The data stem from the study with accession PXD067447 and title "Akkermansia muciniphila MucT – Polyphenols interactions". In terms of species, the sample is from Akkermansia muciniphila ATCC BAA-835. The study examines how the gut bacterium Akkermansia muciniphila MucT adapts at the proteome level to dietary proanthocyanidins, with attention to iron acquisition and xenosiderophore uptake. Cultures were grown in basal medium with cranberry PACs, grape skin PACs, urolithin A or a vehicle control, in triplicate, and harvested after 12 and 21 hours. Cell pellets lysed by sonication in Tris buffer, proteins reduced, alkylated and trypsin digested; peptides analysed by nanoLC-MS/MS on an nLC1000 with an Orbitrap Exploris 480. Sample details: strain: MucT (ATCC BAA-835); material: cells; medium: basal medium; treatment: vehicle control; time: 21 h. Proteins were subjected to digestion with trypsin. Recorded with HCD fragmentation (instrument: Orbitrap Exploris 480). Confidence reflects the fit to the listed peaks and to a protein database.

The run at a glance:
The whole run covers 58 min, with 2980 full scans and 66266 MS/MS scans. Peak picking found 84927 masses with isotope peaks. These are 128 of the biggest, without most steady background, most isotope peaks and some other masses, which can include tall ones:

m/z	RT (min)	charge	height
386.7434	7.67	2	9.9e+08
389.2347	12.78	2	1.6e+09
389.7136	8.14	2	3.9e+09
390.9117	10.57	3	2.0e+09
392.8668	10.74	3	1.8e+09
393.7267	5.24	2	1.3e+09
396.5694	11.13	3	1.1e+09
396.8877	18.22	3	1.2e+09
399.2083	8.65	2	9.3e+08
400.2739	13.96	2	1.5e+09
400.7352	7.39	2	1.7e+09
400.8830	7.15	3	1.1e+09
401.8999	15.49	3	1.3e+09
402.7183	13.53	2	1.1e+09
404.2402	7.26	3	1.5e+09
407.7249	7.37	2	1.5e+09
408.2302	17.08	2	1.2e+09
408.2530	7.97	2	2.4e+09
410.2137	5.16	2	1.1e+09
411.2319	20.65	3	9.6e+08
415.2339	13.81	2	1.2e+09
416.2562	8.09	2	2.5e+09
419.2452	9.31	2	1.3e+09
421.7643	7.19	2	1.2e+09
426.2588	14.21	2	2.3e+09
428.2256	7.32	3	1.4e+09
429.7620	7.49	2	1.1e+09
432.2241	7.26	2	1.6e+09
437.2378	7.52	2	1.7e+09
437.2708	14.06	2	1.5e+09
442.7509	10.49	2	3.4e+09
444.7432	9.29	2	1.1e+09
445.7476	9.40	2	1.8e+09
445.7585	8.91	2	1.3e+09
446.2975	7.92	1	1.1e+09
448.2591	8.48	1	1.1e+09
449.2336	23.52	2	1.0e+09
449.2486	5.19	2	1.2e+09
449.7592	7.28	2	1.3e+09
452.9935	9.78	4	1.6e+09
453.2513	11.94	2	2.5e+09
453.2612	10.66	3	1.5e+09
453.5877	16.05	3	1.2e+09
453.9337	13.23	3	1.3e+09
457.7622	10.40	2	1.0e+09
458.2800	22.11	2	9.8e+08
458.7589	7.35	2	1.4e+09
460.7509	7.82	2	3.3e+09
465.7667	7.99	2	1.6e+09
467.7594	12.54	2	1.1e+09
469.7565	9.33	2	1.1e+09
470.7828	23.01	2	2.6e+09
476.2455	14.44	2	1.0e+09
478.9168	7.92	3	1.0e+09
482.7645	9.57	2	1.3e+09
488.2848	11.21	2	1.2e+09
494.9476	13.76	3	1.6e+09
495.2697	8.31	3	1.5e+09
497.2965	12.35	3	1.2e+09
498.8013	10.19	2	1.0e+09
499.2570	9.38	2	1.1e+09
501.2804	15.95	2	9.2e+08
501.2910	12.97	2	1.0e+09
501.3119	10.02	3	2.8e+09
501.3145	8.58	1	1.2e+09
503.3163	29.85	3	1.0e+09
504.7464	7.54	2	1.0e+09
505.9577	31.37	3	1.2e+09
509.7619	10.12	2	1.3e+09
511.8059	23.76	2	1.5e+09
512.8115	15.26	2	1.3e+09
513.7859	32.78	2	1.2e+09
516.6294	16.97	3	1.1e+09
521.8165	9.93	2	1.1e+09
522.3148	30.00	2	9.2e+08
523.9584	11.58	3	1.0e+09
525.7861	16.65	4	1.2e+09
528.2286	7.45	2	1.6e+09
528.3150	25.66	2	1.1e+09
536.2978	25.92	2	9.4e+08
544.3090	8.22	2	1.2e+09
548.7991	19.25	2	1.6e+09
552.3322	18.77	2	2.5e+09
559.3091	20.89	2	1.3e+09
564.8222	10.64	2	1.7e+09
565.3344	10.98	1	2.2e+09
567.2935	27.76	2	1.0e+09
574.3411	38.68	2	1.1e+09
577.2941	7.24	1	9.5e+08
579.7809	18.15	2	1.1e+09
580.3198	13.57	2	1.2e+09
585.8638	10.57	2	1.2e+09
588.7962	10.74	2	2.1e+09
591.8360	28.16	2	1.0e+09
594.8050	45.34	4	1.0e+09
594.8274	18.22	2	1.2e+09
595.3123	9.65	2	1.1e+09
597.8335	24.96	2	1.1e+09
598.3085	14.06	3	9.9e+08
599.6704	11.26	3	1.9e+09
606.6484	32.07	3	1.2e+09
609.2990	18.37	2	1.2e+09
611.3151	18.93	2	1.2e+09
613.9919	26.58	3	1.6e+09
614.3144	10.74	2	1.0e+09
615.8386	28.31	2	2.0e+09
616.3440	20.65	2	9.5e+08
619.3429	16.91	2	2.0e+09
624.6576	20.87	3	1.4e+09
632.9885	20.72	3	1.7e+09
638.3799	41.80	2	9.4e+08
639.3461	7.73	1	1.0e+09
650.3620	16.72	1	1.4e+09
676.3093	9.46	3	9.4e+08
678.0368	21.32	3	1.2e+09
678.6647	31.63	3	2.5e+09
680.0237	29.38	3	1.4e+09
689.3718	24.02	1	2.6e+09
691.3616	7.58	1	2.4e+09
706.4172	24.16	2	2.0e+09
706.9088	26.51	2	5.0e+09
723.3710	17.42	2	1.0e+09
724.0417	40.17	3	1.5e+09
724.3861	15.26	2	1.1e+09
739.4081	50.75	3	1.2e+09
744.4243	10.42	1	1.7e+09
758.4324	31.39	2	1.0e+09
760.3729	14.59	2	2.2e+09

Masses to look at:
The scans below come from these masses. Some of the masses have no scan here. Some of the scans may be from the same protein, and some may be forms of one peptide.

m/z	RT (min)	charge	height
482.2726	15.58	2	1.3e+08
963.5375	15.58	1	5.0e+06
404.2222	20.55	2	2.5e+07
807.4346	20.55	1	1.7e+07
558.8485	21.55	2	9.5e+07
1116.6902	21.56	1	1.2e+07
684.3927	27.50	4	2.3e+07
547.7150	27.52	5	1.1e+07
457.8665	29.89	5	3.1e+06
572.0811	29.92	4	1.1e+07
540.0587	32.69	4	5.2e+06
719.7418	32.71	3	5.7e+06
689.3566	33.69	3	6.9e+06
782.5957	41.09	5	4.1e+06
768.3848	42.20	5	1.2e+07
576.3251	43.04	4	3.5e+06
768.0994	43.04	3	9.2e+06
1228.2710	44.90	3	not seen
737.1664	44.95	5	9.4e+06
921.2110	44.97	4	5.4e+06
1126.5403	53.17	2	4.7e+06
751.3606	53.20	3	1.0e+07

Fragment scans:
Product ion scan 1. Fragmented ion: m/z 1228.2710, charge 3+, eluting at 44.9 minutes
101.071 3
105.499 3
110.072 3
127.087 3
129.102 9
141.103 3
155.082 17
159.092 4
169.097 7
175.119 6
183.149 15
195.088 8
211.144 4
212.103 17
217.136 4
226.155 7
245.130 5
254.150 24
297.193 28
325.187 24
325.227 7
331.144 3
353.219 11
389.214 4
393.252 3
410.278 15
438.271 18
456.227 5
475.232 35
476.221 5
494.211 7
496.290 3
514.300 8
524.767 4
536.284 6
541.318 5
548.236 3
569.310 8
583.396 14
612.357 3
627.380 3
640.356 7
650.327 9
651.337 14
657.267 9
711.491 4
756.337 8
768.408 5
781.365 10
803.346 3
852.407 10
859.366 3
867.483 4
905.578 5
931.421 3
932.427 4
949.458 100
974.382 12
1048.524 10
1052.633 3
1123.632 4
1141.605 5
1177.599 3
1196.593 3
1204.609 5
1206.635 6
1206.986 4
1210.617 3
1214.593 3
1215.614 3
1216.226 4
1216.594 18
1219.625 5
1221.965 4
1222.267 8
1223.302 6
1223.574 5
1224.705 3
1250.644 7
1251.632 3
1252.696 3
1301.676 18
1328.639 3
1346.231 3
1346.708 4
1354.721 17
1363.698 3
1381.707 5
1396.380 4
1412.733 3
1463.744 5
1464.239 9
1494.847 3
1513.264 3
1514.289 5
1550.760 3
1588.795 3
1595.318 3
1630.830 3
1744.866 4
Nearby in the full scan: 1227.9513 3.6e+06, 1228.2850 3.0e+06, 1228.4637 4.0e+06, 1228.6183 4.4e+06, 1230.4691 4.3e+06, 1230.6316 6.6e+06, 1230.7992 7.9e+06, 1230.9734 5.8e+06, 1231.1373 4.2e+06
Suggested sequence: GHGGNAYVCDPNSEFGLAAQQALEEAFGHKPVLVR with an M+1 precursor (fairly high, 85%) or another sequence or form (very low, 15%)
Annotated peaks:
immonium Q: 101.07
immonium H: 110.07
y1: 175.12
b2: 195.09
b6: 494.21
y5: 583.40
b7: 657.27
y6: 711.49
b8: 756.34
b9: 859.37
y8: 905.58
b10: 974.38
y9: 1052.63
prec-NH3^3+: 1222.27
y11: 1252.70
y25^2+: 1354.72
y27^2+: 1463.74
y27^2+ M+1: 1464.24
y13: 1494.85
y28^2+: 1513.26

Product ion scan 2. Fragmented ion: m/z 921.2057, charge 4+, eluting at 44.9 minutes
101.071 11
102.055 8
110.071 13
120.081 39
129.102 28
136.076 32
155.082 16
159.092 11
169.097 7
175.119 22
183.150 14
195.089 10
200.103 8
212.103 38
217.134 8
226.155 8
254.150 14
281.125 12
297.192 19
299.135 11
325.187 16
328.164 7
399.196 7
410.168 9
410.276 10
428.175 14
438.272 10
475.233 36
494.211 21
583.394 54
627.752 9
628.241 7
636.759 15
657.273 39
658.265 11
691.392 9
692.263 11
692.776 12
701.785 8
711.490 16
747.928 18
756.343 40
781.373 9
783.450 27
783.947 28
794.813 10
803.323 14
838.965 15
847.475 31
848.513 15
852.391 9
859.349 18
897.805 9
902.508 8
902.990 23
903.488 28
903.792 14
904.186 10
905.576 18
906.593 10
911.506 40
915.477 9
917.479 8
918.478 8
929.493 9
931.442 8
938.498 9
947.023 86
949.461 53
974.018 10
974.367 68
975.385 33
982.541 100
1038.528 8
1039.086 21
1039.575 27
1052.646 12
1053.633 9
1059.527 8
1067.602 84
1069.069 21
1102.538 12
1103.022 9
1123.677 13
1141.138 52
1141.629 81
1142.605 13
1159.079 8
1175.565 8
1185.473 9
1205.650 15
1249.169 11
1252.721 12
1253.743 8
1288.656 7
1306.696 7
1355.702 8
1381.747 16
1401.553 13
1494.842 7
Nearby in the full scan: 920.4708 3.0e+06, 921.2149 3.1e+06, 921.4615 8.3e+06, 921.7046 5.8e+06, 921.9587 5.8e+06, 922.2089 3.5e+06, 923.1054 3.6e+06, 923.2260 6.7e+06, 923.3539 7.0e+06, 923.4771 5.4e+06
Suggested sequence: GHGGNAYVCDPNSEFGLAAQQALEEAFGHKPVLVR (high, 99%)
Annotated peaks:
immonium Q: 101.07
immonium E: 102.06
immonium H: 110.07
immonium F: 120.08
immonium Y: 136.08
y1: 175.12
b2: 195.09
internal AQ: 200.10
internal PN: 212.10
internal KP: 226.16
internal PNS-H2O: 281.13
internal PNS: 299.14
internal AQQ: 328.16
b6: 494.21
y5: 583.39
b13-H2O^2+: 627.75
b13-NH3^2+: 628.24
b13^2+: 636.76
b7: 657.27
y12^2+: 691.39
b14-NH3^2+: 692.78
y6: 711.49
y13^2+: 747.93
b8: 756.34
y14^2+: 783.45
y14^2+ M+1: 783.95
b16-NH3^2+: 794.81
b16^2+: 803.32
y15-NH3^2+: 838.97
y15^2+: 847.48
b9: 859.35
y16-H2O^2+: 902.51
y16-NH3^2+: 902.99
y25^3+: 903.49
y8: 905.58
y16^2+: 911.51
y17-NH3^2+: 938.50
y17^2+: 947.02
y18-NH3^2+: 974.02
y18^2+: 982.54
y19^2+: 1039.09
y9: 1052.65
y20^2+: 1067.60
y10: 1123.68
y21^2+: 1141.14
y21^2+ M+1: 1141.63
b12: 1185.47
y22^2+: 1205.65
y23^2+: 1249.17
y11: 1252.72
y12: 1381.75
b14: 1401.55
y13: 1494.84

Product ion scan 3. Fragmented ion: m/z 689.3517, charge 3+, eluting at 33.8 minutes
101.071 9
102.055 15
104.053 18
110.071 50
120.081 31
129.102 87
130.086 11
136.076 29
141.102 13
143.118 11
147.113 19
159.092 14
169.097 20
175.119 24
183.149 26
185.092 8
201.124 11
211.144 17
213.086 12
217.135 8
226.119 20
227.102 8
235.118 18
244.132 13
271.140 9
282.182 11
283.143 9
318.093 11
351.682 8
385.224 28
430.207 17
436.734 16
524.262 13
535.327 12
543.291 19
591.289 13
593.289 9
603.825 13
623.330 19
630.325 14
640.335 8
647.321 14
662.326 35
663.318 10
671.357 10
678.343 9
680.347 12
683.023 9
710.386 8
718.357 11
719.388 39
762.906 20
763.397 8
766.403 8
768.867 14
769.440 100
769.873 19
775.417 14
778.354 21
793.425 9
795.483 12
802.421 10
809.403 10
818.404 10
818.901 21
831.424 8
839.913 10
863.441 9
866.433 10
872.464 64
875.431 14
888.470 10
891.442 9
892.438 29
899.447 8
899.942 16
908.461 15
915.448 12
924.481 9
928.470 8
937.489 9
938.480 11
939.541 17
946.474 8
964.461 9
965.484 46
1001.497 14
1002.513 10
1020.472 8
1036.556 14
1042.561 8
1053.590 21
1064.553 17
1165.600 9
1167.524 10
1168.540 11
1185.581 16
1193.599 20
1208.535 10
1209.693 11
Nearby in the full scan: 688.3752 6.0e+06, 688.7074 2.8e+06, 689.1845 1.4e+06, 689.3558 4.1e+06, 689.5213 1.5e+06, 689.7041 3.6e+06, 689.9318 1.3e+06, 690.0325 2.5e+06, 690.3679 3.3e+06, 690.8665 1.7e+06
Suggested sequence: VAVRGFYDGVEPIATWER with an M+1 precursor (fairly high, 90%)
Annotated peaks:
immonium E: 102.06
immonium F: 120.08
immonium Y: 136.08
a2: 143.12
immonium W: 159.09
y1: 175.12
internal PIA: 282.18
y7^2+: 436.73
b10-NH3^2+: 524.26
y4: 591.29
y5: 662.33
prec-H2O^3+: 683.02
y12^2+: 718.36
y6: 775.42
b7: 793.43
y7: 872.46
b8-NH3: 891.44
b8-NH3 M+1: 892.44
b8: 908.46
a9: 937.49
b9: 965.48
y8: 1001.50
a10: 1036.56
b10: 1064.55
a11: 1165.60
b11: 1193.60

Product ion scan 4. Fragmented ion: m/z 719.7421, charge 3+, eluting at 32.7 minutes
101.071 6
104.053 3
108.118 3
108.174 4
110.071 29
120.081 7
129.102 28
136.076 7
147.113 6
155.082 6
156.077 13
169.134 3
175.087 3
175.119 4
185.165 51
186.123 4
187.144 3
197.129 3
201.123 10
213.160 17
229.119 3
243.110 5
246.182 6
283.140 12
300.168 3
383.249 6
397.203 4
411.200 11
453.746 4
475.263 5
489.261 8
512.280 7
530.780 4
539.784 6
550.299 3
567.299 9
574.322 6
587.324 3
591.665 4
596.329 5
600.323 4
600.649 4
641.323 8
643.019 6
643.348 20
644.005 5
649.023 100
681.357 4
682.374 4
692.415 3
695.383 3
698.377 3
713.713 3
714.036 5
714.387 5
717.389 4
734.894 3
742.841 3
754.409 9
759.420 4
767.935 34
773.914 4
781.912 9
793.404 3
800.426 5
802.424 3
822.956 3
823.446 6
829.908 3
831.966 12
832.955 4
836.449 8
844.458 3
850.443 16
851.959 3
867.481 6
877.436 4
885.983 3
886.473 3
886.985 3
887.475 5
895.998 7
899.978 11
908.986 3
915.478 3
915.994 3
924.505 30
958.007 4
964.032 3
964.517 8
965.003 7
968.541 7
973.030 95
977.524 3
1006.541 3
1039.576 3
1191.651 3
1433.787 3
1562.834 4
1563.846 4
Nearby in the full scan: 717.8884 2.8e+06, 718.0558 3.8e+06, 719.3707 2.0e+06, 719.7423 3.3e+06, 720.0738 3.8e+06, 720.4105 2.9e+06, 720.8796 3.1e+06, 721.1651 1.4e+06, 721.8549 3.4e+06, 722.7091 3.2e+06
Suggested sequence: LVPGQQPERIATLLEEHVK (high, 99%)
Annotated peaks:
immonium Q: 101.07
immonium H: 110.07
y1-H2O: 129.10
y1: 147.11
internal PG: 155.08
internal VP-CO: 169.13
a2: 185.17
internal VP: 197.13
b2: 213.16
y2: 246.18
internal PGQ: 283.14
internal PGQQ: 411.20
y4: 512.28
y5: 641.32
y17^3+: 649.02
y6: 754.41
y13-NH3^2+: 759.42
y13^2+: 767.94
y14-H2O^2+: 822.96
y14-NH3^2+: 823.45
y14^2+: 831.97
y15-H2O^2+: 886.99
y15-NH3^2+: 887.48
y15^2+: 896.00
y16-NH3^2+: 915.99
y16^2+: 924.51
y17-H2O^2+: 964.03
y17-NH3^2+: 964.52
y8: 968.54
y17^2+: 973.03
y9: 1039.58

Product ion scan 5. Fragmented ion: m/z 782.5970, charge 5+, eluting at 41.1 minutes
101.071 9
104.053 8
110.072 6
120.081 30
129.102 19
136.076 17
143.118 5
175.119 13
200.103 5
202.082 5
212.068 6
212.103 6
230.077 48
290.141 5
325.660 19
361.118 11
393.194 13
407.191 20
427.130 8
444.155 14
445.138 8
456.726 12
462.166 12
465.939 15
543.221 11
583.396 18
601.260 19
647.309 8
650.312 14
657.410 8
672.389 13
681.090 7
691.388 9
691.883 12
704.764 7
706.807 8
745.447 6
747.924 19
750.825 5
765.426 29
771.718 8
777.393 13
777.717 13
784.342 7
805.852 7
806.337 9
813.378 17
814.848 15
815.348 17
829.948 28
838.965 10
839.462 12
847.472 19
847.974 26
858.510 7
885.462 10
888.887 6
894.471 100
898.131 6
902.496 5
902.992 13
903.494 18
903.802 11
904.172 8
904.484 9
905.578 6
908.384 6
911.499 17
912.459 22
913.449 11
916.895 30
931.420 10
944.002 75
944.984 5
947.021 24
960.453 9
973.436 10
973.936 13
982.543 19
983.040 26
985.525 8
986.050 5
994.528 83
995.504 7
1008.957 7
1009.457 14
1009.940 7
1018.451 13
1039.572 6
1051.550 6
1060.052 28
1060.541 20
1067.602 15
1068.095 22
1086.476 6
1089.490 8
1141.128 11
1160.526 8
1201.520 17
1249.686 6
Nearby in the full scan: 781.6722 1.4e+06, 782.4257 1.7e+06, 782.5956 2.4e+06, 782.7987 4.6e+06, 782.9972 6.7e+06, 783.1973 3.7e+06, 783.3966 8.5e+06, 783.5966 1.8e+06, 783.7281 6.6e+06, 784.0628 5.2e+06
Relative to scan 2, this peptide measures about 227.15 Da heavier. The peaks in common include that scan's y12^2+, y13^2+, y15^2+, y16^2+, y17^2+, y18^2+, y20^2+ and y21^2+. Shifted by that mass, divided by the ion's charge: that scan's b16^2+ to 916.90 (b17^2+ here).
Suggested sequence: RGHGGNAYVC(pam)DPNSEFGLAAQQALEEAFGHKPVLVR (medium, 75%) or another sequence or form (very low, 25%)
Annotated peaks:
immonium Q: 101.07
immonium H: 110.07
immonium F: 120.08
immonium Y: 136.08
y1: 175.12
b6^2+: 290.14
b7^2+: 325.66
b8^2+: 407.19
b9^2+: 456.73
y5: 583.40
b11^2+: 601.26
b7: 650.31
y12^2+: 691.39
b13^2+: 706.81
y13^2+: 747.92
b15-H2O^2+: 805.85
b15-NH3^2+: 806.34
b8: 813.38
b15^2+: 814.85
b15^2+ M+1: 815.35
y15-NH3^2+: 838.97
y15-NH3^2+ M+1: 839.46
y15^2+: 847.47
y15^2+ M+1: 847.97
y16-H2O^2+: 902.50
y16-NH3^2+: 902.99
y16-NH3^2+ M+1: 903.49
y8: 905.58
b17-NH3^2+: 908.38
y16^2+: 911.50
b17^2+: 916.90
y17^2+: 947.02
b18^2+: 973.44
b18^2+ M+1: 973.94
y18^2+: 982.54
y18^2+ M+1: 983.04
b19^2+: 1008.96
b19^2+ M+1: 1009.46
y20^2+: 1067.60
y20^2+ M+1: 1068.10
y21^2+: 1141.13
b11: 1201.52

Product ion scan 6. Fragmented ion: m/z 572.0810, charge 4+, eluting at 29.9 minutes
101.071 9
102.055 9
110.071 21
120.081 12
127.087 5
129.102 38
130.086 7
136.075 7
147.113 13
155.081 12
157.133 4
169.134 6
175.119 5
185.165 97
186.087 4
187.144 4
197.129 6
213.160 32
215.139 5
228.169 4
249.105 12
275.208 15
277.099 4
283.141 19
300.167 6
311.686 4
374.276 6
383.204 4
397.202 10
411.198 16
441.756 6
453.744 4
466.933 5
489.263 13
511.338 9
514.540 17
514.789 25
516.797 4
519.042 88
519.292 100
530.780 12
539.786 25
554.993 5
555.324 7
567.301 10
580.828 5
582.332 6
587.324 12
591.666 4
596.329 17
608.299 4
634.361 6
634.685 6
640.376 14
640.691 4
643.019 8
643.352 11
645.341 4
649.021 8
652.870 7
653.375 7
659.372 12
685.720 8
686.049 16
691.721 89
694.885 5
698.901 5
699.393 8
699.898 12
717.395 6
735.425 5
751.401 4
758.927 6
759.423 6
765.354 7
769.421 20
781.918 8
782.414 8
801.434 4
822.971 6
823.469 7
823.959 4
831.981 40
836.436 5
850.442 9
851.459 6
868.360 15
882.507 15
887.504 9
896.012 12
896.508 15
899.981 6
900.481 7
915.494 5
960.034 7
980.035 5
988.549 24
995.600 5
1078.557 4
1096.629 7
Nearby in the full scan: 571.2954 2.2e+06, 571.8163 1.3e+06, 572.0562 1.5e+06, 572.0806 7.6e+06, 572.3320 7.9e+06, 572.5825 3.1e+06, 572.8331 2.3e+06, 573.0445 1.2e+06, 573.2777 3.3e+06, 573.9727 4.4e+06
Relative to scan 4, this peptide measures about 128.09 Da heavier. The peaks in common include scan 4's b2 and y1. Shifted by that mass: scan 4's y2 to 374.28 (y3 here), y4 to 640.38 (y5 here), y5 to 769.42 (y6 here), y6 to 882.51 (y7 here), y8 to 1096.63 (y9 here).
Suggested sequence: LVPGQQPERIATLLEEHVKK (high, 99%)
Annotated peaks:
immonium Q: 101.07
immonium E: 102.06
immonium H: 110.07
y1-H2O: 129.10
y1-NH3: 130.09
y1: 147.11
a2: 185.17
b2: 213.16
y2: 275.21
internal PGQ: 283.14
y5-H2O^2+: 311.69
y3: 374.28
internal PER: 383.20
internal PGQQ: 411.20
y7^2+: 441.76
y4: 511.34
y18^4+: 519.04
y18^4+ M+1: 519.29
y14^3+: 554.99
y14^3+ M+1: 555.32
y5: 640.38
y17^3+: 659.37
y18^3+: 691.72
y6-H2O: 751.40
y6: 769.42
y14-H2O^2+: 822.97
b15^2+: 823.47
y14^2+: 831.98
y7: 882.51
y15-NH3^2+: 887.50
y15^2+: 896.01
y15^2+ M+1: 896.51
y16^2+: 960.03
y17-NH3^2+: 980.04
y17^2+: 988.55
y8: 995.60
y9: 1096.63

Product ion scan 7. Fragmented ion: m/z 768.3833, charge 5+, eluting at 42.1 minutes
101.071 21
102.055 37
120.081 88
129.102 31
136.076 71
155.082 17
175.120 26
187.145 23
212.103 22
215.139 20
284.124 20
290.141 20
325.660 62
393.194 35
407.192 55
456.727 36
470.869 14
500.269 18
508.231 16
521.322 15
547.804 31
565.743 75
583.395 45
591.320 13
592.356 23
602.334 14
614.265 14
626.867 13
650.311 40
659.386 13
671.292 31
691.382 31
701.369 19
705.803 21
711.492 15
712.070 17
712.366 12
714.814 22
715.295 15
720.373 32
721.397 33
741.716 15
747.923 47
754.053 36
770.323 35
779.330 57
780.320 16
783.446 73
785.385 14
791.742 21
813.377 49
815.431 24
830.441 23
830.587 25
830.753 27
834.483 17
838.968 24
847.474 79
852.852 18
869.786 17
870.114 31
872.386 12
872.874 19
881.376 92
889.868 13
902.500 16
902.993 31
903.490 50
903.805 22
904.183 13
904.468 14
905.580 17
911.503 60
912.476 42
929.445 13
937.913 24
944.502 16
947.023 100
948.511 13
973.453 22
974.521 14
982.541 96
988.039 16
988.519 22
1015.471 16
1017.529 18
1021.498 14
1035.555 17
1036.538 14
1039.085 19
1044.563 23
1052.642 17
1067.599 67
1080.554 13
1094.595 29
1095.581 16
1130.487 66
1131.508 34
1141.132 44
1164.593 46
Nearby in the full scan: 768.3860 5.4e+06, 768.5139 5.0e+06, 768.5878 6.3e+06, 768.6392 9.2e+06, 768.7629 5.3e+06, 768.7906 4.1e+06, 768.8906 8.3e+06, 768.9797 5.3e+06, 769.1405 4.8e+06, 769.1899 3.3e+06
Relative to scan 2, the neutral mass is about 156.09 Da heavier. The peaks in common include that scan's y15^2+, y16^2+, y17^2+, y18^2+, y19^2+, y20^2+, y21^2+ and y25^3+. Shifted by that mass, divided by the ion's charge: that scan's b6 to 650.31 (b7 here), b7 to 813.38 (b8 here), b13^2+ to 714.81 (b14^2+ here), b16^2+ to 881.38 (b17^2+ here).
Suggested sequence: RGHGGNAYVCDPNSEFGLAAQQALEEAFGHKPVLVR (high, 99%)
Annotated peaks:
immonium Q: 101.07
immonium E: 102.06
immonium F: 120.08
immonium Y: 136.08
y1: 175.12
internal PN: 212.10
b6^2+: 290.14
b7^2+: 325.66
b8^2+: 407.19
b9^2+: 456.73
b10^2+: 508.23
b11^2+: 565.74
y5: 583.40
b12^2+: 614.27
y11^2+: 626.87
b7: 650.31
b13^2+: 671.29
y12^2+: 691.38
b14-H2O^2+: 705.80
y6: 711.49
y20^3+: 712.07
b14^2+: 714.81
y13^2+: 747.92
b15-H2O^2+: 770.32
b15^2+: 779.33
y14^2+: 783.45
a8: 785.39
b8: 813.38
y15-NH3^2+: 838.97
y15^2+: 847.47
b16^2+: 852.85
b17-H2O^2+: 872.39
b17-NH3^2+: 872.87
b17^2+: 881.38
y16-H2O^2+: 902.50
y16-NH3^2+: 902.99
y25^3+: 903.49
y8: 905.58
y16^2+: 911.50
b18^2+: 937.91
y17^2+: 947.02
b19^2+: 973.45
y18^2+: 982.54
b10: 1015.47
y19^2+: 1039.09
y9: 1052.64
y20^2+: 1067.60
b11: 1130.49
y21^2+: 1141.13

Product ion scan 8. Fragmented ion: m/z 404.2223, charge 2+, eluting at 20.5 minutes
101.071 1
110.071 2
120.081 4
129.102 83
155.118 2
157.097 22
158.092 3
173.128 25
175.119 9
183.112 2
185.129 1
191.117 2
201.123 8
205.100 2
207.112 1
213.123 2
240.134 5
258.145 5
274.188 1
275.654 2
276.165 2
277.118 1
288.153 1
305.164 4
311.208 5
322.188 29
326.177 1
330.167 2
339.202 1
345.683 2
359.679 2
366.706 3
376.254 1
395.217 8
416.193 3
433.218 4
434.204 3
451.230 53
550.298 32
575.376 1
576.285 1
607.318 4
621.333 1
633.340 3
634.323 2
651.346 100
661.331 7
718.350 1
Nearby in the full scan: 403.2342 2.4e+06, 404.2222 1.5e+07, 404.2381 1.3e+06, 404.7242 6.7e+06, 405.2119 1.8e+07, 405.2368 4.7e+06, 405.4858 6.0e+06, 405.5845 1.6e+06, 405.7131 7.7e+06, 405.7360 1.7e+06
Suggested sequence: GVTVEFR (high, 99%)
Annotated peaks:
immonium F: 120.08
a2: 129.10
b2: 157.10
y1-NH3: 158.09
internal VT-CO: 173.13
y1: 175.12
internal VT-H2O: 183.11
internal VT: 201.12
b3-H2O: 240.13
b3: 258.15
y4^2+: 275.65
internal EF: 277.12
y2-NH3: 305.16
y2: 322.19
y5^2+: 326.18
internal TVE: 330.17
b4-H2O: 339.20
y6-H2O^2+: 366.71
prec-H2O^2+: 395.22
y3-H2O: 433.22
y3-NH3: 434.20
y3: 451.23
y4: 550.30
y5-H2O: 633.34
y5-NH3: 634.32
y5: 651.35

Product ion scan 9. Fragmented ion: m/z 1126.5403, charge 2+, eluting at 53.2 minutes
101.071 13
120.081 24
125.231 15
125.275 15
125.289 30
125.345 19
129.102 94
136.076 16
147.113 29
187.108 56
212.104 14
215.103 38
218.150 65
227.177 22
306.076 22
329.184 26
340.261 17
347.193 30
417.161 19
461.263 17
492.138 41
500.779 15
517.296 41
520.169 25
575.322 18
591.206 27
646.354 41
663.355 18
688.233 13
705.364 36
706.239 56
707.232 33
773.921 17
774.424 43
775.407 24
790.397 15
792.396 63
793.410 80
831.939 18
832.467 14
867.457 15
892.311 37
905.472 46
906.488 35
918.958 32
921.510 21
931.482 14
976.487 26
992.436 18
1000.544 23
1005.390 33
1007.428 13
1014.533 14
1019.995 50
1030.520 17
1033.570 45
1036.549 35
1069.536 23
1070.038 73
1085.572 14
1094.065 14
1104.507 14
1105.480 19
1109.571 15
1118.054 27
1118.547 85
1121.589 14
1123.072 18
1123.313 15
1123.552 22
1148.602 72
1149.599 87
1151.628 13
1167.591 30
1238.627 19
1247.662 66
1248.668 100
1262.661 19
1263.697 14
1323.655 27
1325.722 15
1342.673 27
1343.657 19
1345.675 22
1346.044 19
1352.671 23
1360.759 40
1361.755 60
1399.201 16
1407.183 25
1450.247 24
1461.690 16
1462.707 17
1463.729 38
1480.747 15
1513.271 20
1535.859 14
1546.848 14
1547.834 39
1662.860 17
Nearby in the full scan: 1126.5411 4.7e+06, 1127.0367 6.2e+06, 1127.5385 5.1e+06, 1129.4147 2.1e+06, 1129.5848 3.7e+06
Suggested sequence: DVSDCADWLVDKLSGMGLEAK (high, 99%)
Annotated peaks:
y1-H2O: 129.10
y1: 147.11
a2: 187.11
b2: 215.10
y2: 218.15
internal SDC: 306.08
y3-H2O: 329.18
y3: 347.19
b4: 417.16
y5: 517.30
b5: 520.17
b6: 591.21
b7-H2O: 688.23
y7: 705.36
b7: 706.24
y14^2+: 773.92
y8: 792.40
b8: 892.31
y9: 905.47
b9: 1005.39
y10: 1033.57
y11: 1148.60
y11 M+1: 1149.60
y12: 1247.66
y12 M+1: 1248.67
y13: 1360.76
y13 M+1: 1361.76
y14: 1546.85
Likely also present: GTAQNPDVYFQGRETVNRFYEATPAIVQNAMDKFAELTGR, 4+, precursor 1127.06. Ions: y6 646.35, y8 921.51, y9 1036.55, y10 1167.59, y11 1238.63, y12 1352.67

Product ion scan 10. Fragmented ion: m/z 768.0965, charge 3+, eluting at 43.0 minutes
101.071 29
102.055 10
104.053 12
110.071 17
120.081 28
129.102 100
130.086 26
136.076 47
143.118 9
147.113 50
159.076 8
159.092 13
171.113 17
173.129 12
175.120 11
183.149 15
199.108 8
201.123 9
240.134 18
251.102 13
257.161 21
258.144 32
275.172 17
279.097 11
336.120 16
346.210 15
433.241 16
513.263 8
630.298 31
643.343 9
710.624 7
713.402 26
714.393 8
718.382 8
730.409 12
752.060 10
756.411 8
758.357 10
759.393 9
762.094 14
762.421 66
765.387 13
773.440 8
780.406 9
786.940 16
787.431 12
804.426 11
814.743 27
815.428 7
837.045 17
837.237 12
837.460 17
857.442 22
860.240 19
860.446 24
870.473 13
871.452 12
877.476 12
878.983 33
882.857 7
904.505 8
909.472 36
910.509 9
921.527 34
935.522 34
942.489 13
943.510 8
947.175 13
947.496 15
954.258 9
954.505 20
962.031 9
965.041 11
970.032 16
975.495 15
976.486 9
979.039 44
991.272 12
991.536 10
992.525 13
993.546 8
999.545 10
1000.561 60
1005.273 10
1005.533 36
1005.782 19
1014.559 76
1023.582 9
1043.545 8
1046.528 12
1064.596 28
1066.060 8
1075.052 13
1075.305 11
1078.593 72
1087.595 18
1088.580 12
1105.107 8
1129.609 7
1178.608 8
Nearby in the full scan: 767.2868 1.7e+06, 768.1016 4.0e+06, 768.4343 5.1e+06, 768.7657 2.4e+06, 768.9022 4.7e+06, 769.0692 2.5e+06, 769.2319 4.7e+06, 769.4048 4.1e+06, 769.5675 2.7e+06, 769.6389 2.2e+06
Suggested sequence: MNRLDQLATLLRFPSISAQK (high, 99%)
Annotated peaks:
immonium Q: 101.07
immonium M: 104.05
immonium F: 120.08
y1-H2O: 129.10
y1-NH3: 130.09
y1: 147.11
internal SA: 159.08
internal SI-CO: 173.13
internal SI: 201.12
y2-H2O: 257.16
b4^2+: 258.14
y2: 275.17
y3: 346.21
y4: 433.24
b9-H2O^2+: 513.26
b5: 630.30
b12^2+: 713.40
y7: 730.41
b6: 758.36
prec-H2O^3+: 762.09
prec-NH3^3+: 762.42
b13^2+: 786.94
y8-NH3: 860.45
b15-NH3^2+: 870.47
b7: 871.45
y8: 877.48
b15^2+: 878.98
b16^2+: 935.52
b8: 942.49
b17-H2O^2+: 970.03
b17^2+: 979.04
b18^2+: 1014.56
b9: 1043.55
b19^2+: 1078.59

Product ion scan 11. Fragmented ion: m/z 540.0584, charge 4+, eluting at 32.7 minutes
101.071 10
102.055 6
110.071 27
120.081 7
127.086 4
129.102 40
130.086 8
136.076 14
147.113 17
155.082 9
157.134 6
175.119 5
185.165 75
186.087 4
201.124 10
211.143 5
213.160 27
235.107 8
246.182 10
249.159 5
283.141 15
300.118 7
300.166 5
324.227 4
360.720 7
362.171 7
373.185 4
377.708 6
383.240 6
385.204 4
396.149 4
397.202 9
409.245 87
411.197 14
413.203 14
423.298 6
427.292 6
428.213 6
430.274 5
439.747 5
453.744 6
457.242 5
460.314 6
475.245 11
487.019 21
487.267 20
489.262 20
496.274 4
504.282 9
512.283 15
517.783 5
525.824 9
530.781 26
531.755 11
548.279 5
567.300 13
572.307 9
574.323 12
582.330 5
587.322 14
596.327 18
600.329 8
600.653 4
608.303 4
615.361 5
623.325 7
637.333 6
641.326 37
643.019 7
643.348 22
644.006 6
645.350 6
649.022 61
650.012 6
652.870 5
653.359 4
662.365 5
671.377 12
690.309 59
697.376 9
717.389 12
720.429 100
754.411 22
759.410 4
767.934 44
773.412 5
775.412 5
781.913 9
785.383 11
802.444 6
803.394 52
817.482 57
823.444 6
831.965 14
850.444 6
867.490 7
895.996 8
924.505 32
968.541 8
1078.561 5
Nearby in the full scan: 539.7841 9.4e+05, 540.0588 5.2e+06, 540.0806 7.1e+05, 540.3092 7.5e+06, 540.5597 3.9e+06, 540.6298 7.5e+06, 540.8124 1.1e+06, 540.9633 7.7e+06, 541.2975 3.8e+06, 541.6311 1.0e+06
The same neutral mass as scan 4, in a different charge state and at about the same time. Shared peaks include that scan's y5, y6, y8, y13^2+, y14^2+, y15^2+, y16^2+ and y17^3+.
Suggested sequence: LVPGQQPERIATLLEEHVK (high, 99%)
Annotated peaks:
immonium Q: 101.07
immonium E: 102.06
immonium H: 110.07
y1-H2O: 129.10
y1-NH3: 130.09
y1: 147.11
a2: 185.17
b2: 213.16
y2: 246.18
internal PGQ: 283.14
y6^2+: 377.71
y3: 383.24
internal EEH: 396.15
internal PGQQ: 411.20
y17^4+: 487.02
y17^4+ M+1: 487.27
y4: 512.28
y5: 641.33
y17^3+: 649.02
y6: 754.41
y13^2+: 767.93
y14-NH3^2+: 823.44
y14^2+: 831.97
y7: 867.49
y15^2+: 896.00
y16^2+: 924.51
y8: 968.54
Likely also present: DFKPSDLPPYTLVK, 3+, precursor 540.63. Ions: y4 460.31, b6 690.31, y6 720.43, b7 803.39, y7 817.48

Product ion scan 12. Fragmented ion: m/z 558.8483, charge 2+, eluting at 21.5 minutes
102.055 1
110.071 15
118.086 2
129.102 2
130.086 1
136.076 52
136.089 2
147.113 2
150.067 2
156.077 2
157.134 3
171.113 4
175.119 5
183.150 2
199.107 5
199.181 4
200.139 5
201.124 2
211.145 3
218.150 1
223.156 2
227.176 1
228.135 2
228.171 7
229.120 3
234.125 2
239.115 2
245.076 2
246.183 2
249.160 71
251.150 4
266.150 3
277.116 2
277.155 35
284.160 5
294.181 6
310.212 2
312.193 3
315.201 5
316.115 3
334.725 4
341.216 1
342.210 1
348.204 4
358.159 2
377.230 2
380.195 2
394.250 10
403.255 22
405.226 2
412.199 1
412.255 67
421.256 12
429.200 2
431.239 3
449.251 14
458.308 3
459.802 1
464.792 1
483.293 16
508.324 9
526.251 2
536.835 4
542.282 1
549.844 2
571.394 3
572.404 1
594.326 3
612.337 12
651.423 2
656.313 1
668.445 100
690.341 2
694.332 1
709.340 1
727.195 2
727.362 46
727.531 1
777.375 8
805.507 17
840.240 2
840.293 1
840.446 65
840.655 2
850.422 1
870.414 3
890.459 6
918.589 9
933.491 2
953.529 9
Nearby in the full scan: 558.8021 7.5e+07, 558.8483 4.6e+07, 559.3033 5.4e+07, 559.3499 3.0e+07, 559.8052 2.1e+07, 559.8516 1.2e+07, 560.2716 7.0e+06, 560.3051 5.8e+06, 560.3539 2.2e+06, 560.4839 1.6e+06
Suggested sequence: TPLHPIVLAR (high, 99%)
Annotated peaks:
immonium H: 110.07
a2: 171.11
y1: 175.12
b2: 199.11
b3-H2O: 294.18
internal PIV: 310.21
b3: 312.19
y6^2+: 334.73
y3-NH3: 342.21
internal PLH: 348.20
y7^2+: 403.26
a4: 421.26
b4-H2O: 431.24
b4: 449.25
y4: 458.31
y8^2+: 459.80
y9^2+: 508.32
prec-H2O^2+: 549.84
y5: 571.39
y6-NH3: 651.42
y6: 668.45
y7: 805.51
y8: 918.59
Likely also present: YLIDEAPPAK, 2+, precursor 558.80. Ions: y1 147.11, y2 218.15, b2 277.16, y3 315.20, y4 412.26, y5 483.29, y6 612.34, y7 727.36, y8 840.45, y9 953.53

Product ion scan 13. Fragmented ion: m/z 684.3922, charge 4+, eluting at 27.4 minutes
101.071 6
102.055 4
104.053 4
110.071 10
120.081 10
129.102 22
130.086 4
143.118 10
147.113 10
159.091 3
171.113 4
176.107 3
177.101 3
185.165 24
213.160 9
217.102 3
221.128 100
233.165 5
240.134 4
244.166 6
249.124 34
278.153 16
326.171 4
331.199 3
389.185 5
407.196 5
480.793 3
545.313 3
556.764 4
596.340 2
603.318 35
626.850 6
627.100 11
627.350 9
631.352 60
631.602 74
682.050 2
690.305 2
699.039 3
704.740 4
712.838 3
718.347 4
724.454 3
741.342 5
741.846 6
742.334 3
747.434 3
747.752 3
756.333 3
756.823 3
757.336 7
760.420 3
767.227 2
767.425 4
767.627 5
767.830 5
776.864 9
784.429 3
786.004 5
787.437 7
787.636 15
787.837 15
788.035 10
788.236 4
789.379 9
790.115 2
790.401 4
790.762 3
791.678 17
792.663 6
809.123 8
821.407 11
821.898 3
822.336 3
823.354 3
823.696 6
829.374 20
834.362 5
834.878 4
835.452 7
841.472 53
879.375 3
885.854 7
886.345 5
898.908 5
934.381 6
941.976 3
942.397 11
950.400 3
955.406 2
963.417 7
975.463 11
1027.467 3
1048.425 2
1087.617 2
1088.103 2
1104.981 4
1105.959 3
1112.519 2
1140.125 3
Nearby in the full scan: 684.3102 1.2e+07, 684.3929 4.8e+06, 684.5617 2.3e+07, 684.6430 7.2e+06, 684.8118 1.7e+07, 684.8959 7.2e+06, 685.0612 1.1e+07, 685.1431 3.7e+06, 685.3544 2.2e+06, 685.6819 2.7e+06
Relative to scan 6, the neutral mass is about 449.24 Da heavier. The peaks in common include scan 6's b2 and y1. Moved by the same mass, divided by the ion's charge: that scan's y2 to 724.45 (y6 here), y14^3+ to 704.74 (y18^3+ here), y17^3+ to 809.12 (y21^3+ here), y18^3+ to 841.47 (y22^3+ here), y18^4+ to 631.35 (y22^4+ here).
Suggested sequence: LVPGQQPERIATLLEEHVKKHSPK (high, 99%)
Annotated peaks:
immonium Q: 101.07
immonium E: 102.06
immonium H: 110.07
y1-H2O: 129.10
y1-NH3: 130.09
y1: 147.11
a2: 185.17
b2: 213.16
y2: 244.17
y3: 331.20
y8^2+: 480.79
y9^2+: 545.31
y22^4+: 631.35
y22^4+ M+1: 631.60
y18^3+: 704.74
y6: 724.45
y19^3+: 747.43
y20^3+: 790.12
y21^3+: 809.12
y22^3+: 841.47
Likely also present: TFICSEKEEDAGPTNHWADPVEMK, 4+, precursor 684.31. Ions: b2 249.12, y2 278.15, y3 407.20, y5 603.32, y6 718.35, y8 975.46, y9 1112.52

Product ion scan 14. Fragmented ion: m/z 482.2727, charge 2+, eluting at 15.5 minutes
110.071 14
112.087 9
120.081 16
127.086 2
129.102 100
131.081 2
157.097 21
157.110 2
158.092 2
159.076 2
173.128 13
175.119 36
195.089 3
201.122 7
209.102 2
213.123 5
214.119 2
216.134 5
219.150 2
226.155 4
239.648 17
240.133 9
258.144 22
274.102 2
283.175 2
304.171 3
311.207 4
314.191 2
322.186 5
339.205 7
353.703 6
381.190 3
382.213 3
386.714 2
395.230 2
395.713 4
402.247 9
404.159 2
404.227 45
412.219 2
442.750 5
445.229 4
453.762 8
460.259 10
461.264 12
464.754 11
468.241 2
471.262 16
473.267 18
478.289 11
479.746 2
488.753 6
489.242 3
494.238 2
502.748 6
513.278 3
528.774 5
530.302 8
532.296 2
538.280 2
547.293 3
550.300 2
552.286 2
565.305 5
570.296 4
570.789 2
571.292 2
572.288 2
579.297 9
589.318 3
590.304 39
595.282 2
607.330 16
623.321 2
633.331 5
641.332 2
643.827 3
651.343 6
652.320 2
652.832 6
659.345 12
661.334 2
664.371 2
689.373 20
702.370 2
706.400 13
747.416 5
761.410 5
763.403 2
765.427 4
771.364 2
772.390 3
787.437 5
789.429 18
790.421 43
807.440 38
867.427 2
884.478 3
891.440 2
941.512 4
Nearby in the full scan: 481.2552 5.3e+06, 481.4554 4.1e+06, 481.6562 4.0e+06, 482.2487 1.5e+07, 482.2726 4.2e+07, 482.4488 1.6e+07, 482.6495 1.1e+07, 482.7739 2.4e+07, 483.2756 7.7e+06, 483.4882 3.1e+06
Against scan 8, the neutral mass is about 156.10 Da heavier. The peaks in common include that scan's b2, b3 and y1. Shifted by that mass, divided by the ion's charge: scan 8's y2 to 478.29 (y3 here), y3 to 607.33 (y4 here), y4 to 706.40 (y5 here), y4^2+ to 353.70 (y5^2+ here), y5 to 807.44 (y6 here).
Suggested sequence: GVTVEFRR (high, 99%)
Annotated peaks:
immonium R-NH3: 112.09
immonium F: 120.08
a2: 129.10
b2: 157.10
y1-NH3: 158.09
internal VT-CO: 173.13
y1: 175.12
internal VT: 201.12
b3-H2O: 240.13
b3: 258.14
y4^2+: 304.17
y2-NH3: 314.19
b4-H2O: 339.21
y5^2+: 353.70
y6-NH3^2+: 395.71
y6^2+: 404.23
y7^2+: 453.76
y3-NH3: 461.26
b5-H2O: 468.24
prec-H2O^2+: 473.27
y3: 478.29
y4-H2O: 589.32
y4-NH3: 590.30
y4: 607.33
y5-NH3: 689.37
y5: 706.40
b7: 789.43
y6-NH3: 790.42
y6: 807.44
Likely also present: SKTGDAHLGHVFTDGPKEQGGLR, 5+, precursor 482.25. Ions: b2 216.13, y4 402.25, y5 530.30, y6 659.35, y7 787.44, b9 867.43, y9 941.51

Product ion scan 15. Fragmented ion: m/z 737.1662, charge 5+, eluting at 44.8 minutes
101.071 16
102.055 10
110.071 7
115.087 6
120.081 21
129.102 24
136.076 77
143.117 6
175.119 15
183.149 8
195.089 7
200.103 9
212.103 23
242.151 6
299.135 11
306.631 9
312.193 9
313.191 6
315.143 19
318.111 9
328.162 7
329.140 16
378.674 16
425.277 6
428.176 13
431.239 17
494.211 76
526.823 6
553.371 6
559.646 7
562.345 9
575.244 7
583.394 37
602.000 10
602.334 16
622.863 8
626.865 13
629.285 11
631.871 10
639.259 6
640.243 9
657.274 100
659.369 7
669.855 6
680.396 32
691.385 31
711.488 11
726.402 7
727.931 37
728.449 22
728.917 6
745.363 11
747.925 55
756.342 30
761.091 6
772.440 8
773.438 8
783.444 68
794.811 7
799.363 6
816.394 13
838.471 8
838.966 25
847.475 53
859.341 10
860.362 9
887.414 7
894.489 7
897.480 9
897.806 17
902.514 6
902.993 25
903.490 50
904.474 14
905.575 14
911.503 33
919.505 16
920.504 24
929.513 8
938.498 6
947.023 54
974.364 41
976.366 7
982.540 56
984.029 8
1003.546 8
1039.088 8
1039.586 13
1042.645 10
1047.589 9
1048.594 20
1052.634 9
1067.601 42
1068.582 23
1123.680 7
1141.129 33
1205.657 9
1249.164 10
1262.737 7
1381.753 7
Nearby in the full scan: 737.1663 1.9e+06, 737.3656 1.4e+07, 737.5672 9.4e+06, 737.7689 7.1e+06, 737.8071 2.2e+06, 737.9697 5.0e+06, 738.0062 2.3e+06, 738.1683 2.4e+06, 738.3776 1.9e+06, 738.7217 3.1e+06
The same neutral mass as scan 2, at another charge and at about the same time. The peaks in common include scan 2's y17^2+, y18^2+, y19^2+, y20^2+, y21^2+, y22^2+, y23^2+ and y25^3+.
Suggested sequence: GHGGNAYVCDPNSEFGLAAQQALEEAFGHKPVLVR (high, 99%)
Annotated peaks:
immonium Q: 101.07
immonium E: 102.06
immonium H: 110.07
immonium F: 120.08
immonium Y: 136.08
y1: 175.12
b2: 195.09
internal AQ: 200.10
internal PN: 212.10
internal GLA: 242.15
internal PNS: 299.14
internal VCD: 318.11
internal AQQ: 328.16
b7^2+: 329.14
b8^2+: 378.67
internal PNSE: 428.18
b6: 494.21
y9^2+: 526.82
y10^2+: 562.35
internal PNSEF: 575.24
y5: 583.39
y11^2+: 626.87
a7: 629.29
b7-H2O: 639.26
b7-NH3: 640.24
b7: 657.27
y12^2+: 691.39
y6: 711.49
y13^2+: 747.93
b8: 756.34
y21^3+: 761.09
y14^2+: 783.44
b16-NH3^2+: 794.81
y15-H2O^2+: 838.47
y15-NH3^2+: 838.97
y15^2+: 847.48
b9: 859.34
y16-NH3^2+: 902.99
y25^3+: 903.49
y8: 905.58
y16^2+: 911.50
y17-NH3^2+: 938.50
y17^2+: 947.02
y18^2+: 982.54
y19^2+: 1039.09
y19^2+ M+1: 1039.59
y9: 1052.63
y20^2+: 1067.60
y10: 1123.68
y21^2+: 1141.13
y22^2+: 1205.66
y23^2+: 1249.16
y12: 1381.75

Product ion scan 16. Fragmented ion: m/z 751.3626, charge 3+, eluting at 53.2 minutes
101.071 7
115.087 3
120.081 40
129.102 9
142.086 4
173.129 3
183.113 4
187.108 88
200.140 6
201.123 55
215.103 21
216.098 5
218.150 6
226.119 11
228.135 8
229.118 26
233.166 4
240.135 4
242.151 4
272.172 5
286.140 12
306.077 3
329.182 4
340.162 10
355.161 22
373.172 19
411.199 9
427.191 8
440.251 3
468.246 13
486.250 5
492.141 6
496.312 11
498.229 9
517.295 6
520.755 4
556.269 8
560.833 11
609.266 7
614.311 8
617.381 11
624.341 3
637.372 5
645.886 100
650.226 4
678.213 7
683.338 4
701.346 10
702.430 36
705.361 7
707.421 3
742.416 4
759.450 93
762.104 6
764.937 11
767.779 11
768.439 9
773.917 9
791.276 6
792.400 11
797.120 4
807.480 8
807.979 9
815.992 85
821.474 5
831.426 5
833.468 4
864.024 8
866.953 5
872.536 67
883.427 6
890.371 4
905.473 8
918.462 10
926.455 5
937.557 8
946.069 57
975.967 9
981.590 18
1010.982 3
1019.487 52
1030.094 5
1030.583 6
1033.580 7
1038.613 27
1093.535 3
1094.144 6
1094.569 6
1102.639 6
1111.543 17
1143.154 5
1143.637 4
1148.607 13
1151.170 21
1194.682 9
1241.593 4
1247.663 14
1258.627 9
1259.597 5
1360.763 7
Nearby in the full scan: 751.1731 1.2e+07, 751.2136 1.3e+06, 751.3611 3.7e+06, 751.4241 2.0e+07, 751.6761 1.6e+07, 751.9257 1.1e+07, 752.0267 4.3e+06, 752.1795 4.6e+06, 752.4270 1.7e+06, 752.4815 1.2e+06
Same neutral mass as scan 9, in a different charge state and at about the same time. The peaks in common include that scan's y7, y8, y9, y10, y11, y12, y13 and y14^2+.
Suggested sequence: DVSDCADWLVDKLSGMGLEAK (high, 99%)
Annotated peaks:
y1-H2O: 129.10
a2: 187.11
y2-H2O: 200.14
y2-NH3: 201.12
b2: 215.10
y2: 218.15
internal SDC: 306.08
y3-H2O: 329.18
y5: 517.30
y12^2+: 624.34
y7: 705.36
y14^2+: 773.92
y8: 792.40
y15^2+: 831.43
y16^2+: 866.95
y9: 905.47
y17^2+: 918.46
y18^2+: 975.97
y19-NH3^2+: 1010.98
y19^2+: 1019.49
y10: 1033.58
y11: 1148.61
y12: 1247.66
y13: 1360.76
Likely also present: DLGSIQSPQNAFLLNLGLETLHLRVPR, 4+, precursor 751.17. Ions: b2 229.12, y2 272.17, b3 286.14, b4 373.17, b6 614.31, b7 701.35, b9 926.46, b11 1111.54

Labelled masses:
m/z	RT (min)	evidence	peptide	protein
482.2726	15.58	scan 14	GVTVEFRR	Peptidase M20 (B2UMM1)
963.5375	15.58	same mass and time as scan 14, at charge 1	GVTVEFRR	Peptidase M20 (B2UMM1)
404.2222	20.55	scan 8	GVTVEFR	Peptidase M20 (B2UMM1)
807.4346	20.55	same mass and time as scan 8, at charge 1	GVTVEFR	Peptidase M20 (B2UMM1)
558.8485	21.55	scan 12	TPLHPIVLAR	Peptidase M20 (B2UMM1)
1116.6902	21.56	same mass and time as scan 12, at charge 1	TPLHPIVLAR	Peptidase M20 (B2UMM1)
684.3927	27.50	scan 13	LVPGQQPERIATLLEEHVKKHSPK	Peptidase M20 (B2UMM1)
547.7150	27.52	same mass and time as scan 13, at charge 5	LVPGQQPERIATLLEEHVKKHSPK	Peptidase M20 (B2UMM1)
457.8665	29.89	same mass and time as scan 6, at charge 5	LVPGQQPERIATLLEEHVKK	Peptidase M20 (B2UMM1)
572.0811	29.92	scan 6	LVPGQQPERIATLLEEHVKK	Peptidase M20 (B2UMM1)
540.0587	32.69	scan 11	LVPGQQPERIATLLEEHVK	Peptidase M20 (B2UMM1)
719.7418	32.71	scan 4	LVPGQQPERIATLLEEHVK	Peptidase M20 (B2UMM1)
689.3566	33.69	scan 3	VAVRGFYDGVEPIATWER with an M+1 precursor	Peptidase M20 (B2UMM1)
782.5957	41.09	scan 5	RGHGGNAYVC(pam)DPNSEFGLAAQQALEEAFGHKPVLVR (uncertain)	Peptidase M20 (B2UMM1), if the peptide is right
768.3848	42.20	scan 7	RGHGGNAYVCDPNSEFGLAAQQALEEAFGHKPVLVR	Peptidase M20 (B2UMM1)
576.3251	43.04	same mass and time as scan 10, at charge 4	MNRLDQLATLLRFPSISAQK	Peptidase M20 (B2UMM1)
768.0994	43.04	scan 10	MNRLDQLATLLRFPSISAQK	Peptidase M20 (B2UMM1)
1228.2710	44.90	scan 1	GHGGNAYVCDPNSEFGLAAQQALEEAFGHKPVLVR with an M+1 precursor	Peptidase M20 (B2UMM1)
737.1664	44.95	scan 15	GHGGNAYVCDPNSEFGLAAQQALEEAFGHKPVLVR	Peptidase M20 (B2UMM1)
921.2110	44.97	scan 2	GHGGNAYVCDPNSEFGLAAQQALEEAFGHKPVLVR	Peptidase M20 (B2UMM1)
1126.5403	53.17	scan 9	DVSDCADWLVDKLSGMGLEAK	Peptidase M20 (B2UMM1)
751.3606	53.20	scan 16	DVSDCADWLVDKLSGMGLEAK	Peptidase M20 (B2UMM1)

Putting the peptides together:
- Scans 1, 2, 3, 4, 6, 7, 8, 9, 10, 11, 12, 13, 14, 15 and 16: 11 peptides of Peptidase M20 (Amuc_1759, B2UMM1). These scans cover residues 20-39, 44-64, 68-77, 249-266 and 337-403 of its 465 residues. Scan 5 may belong here too.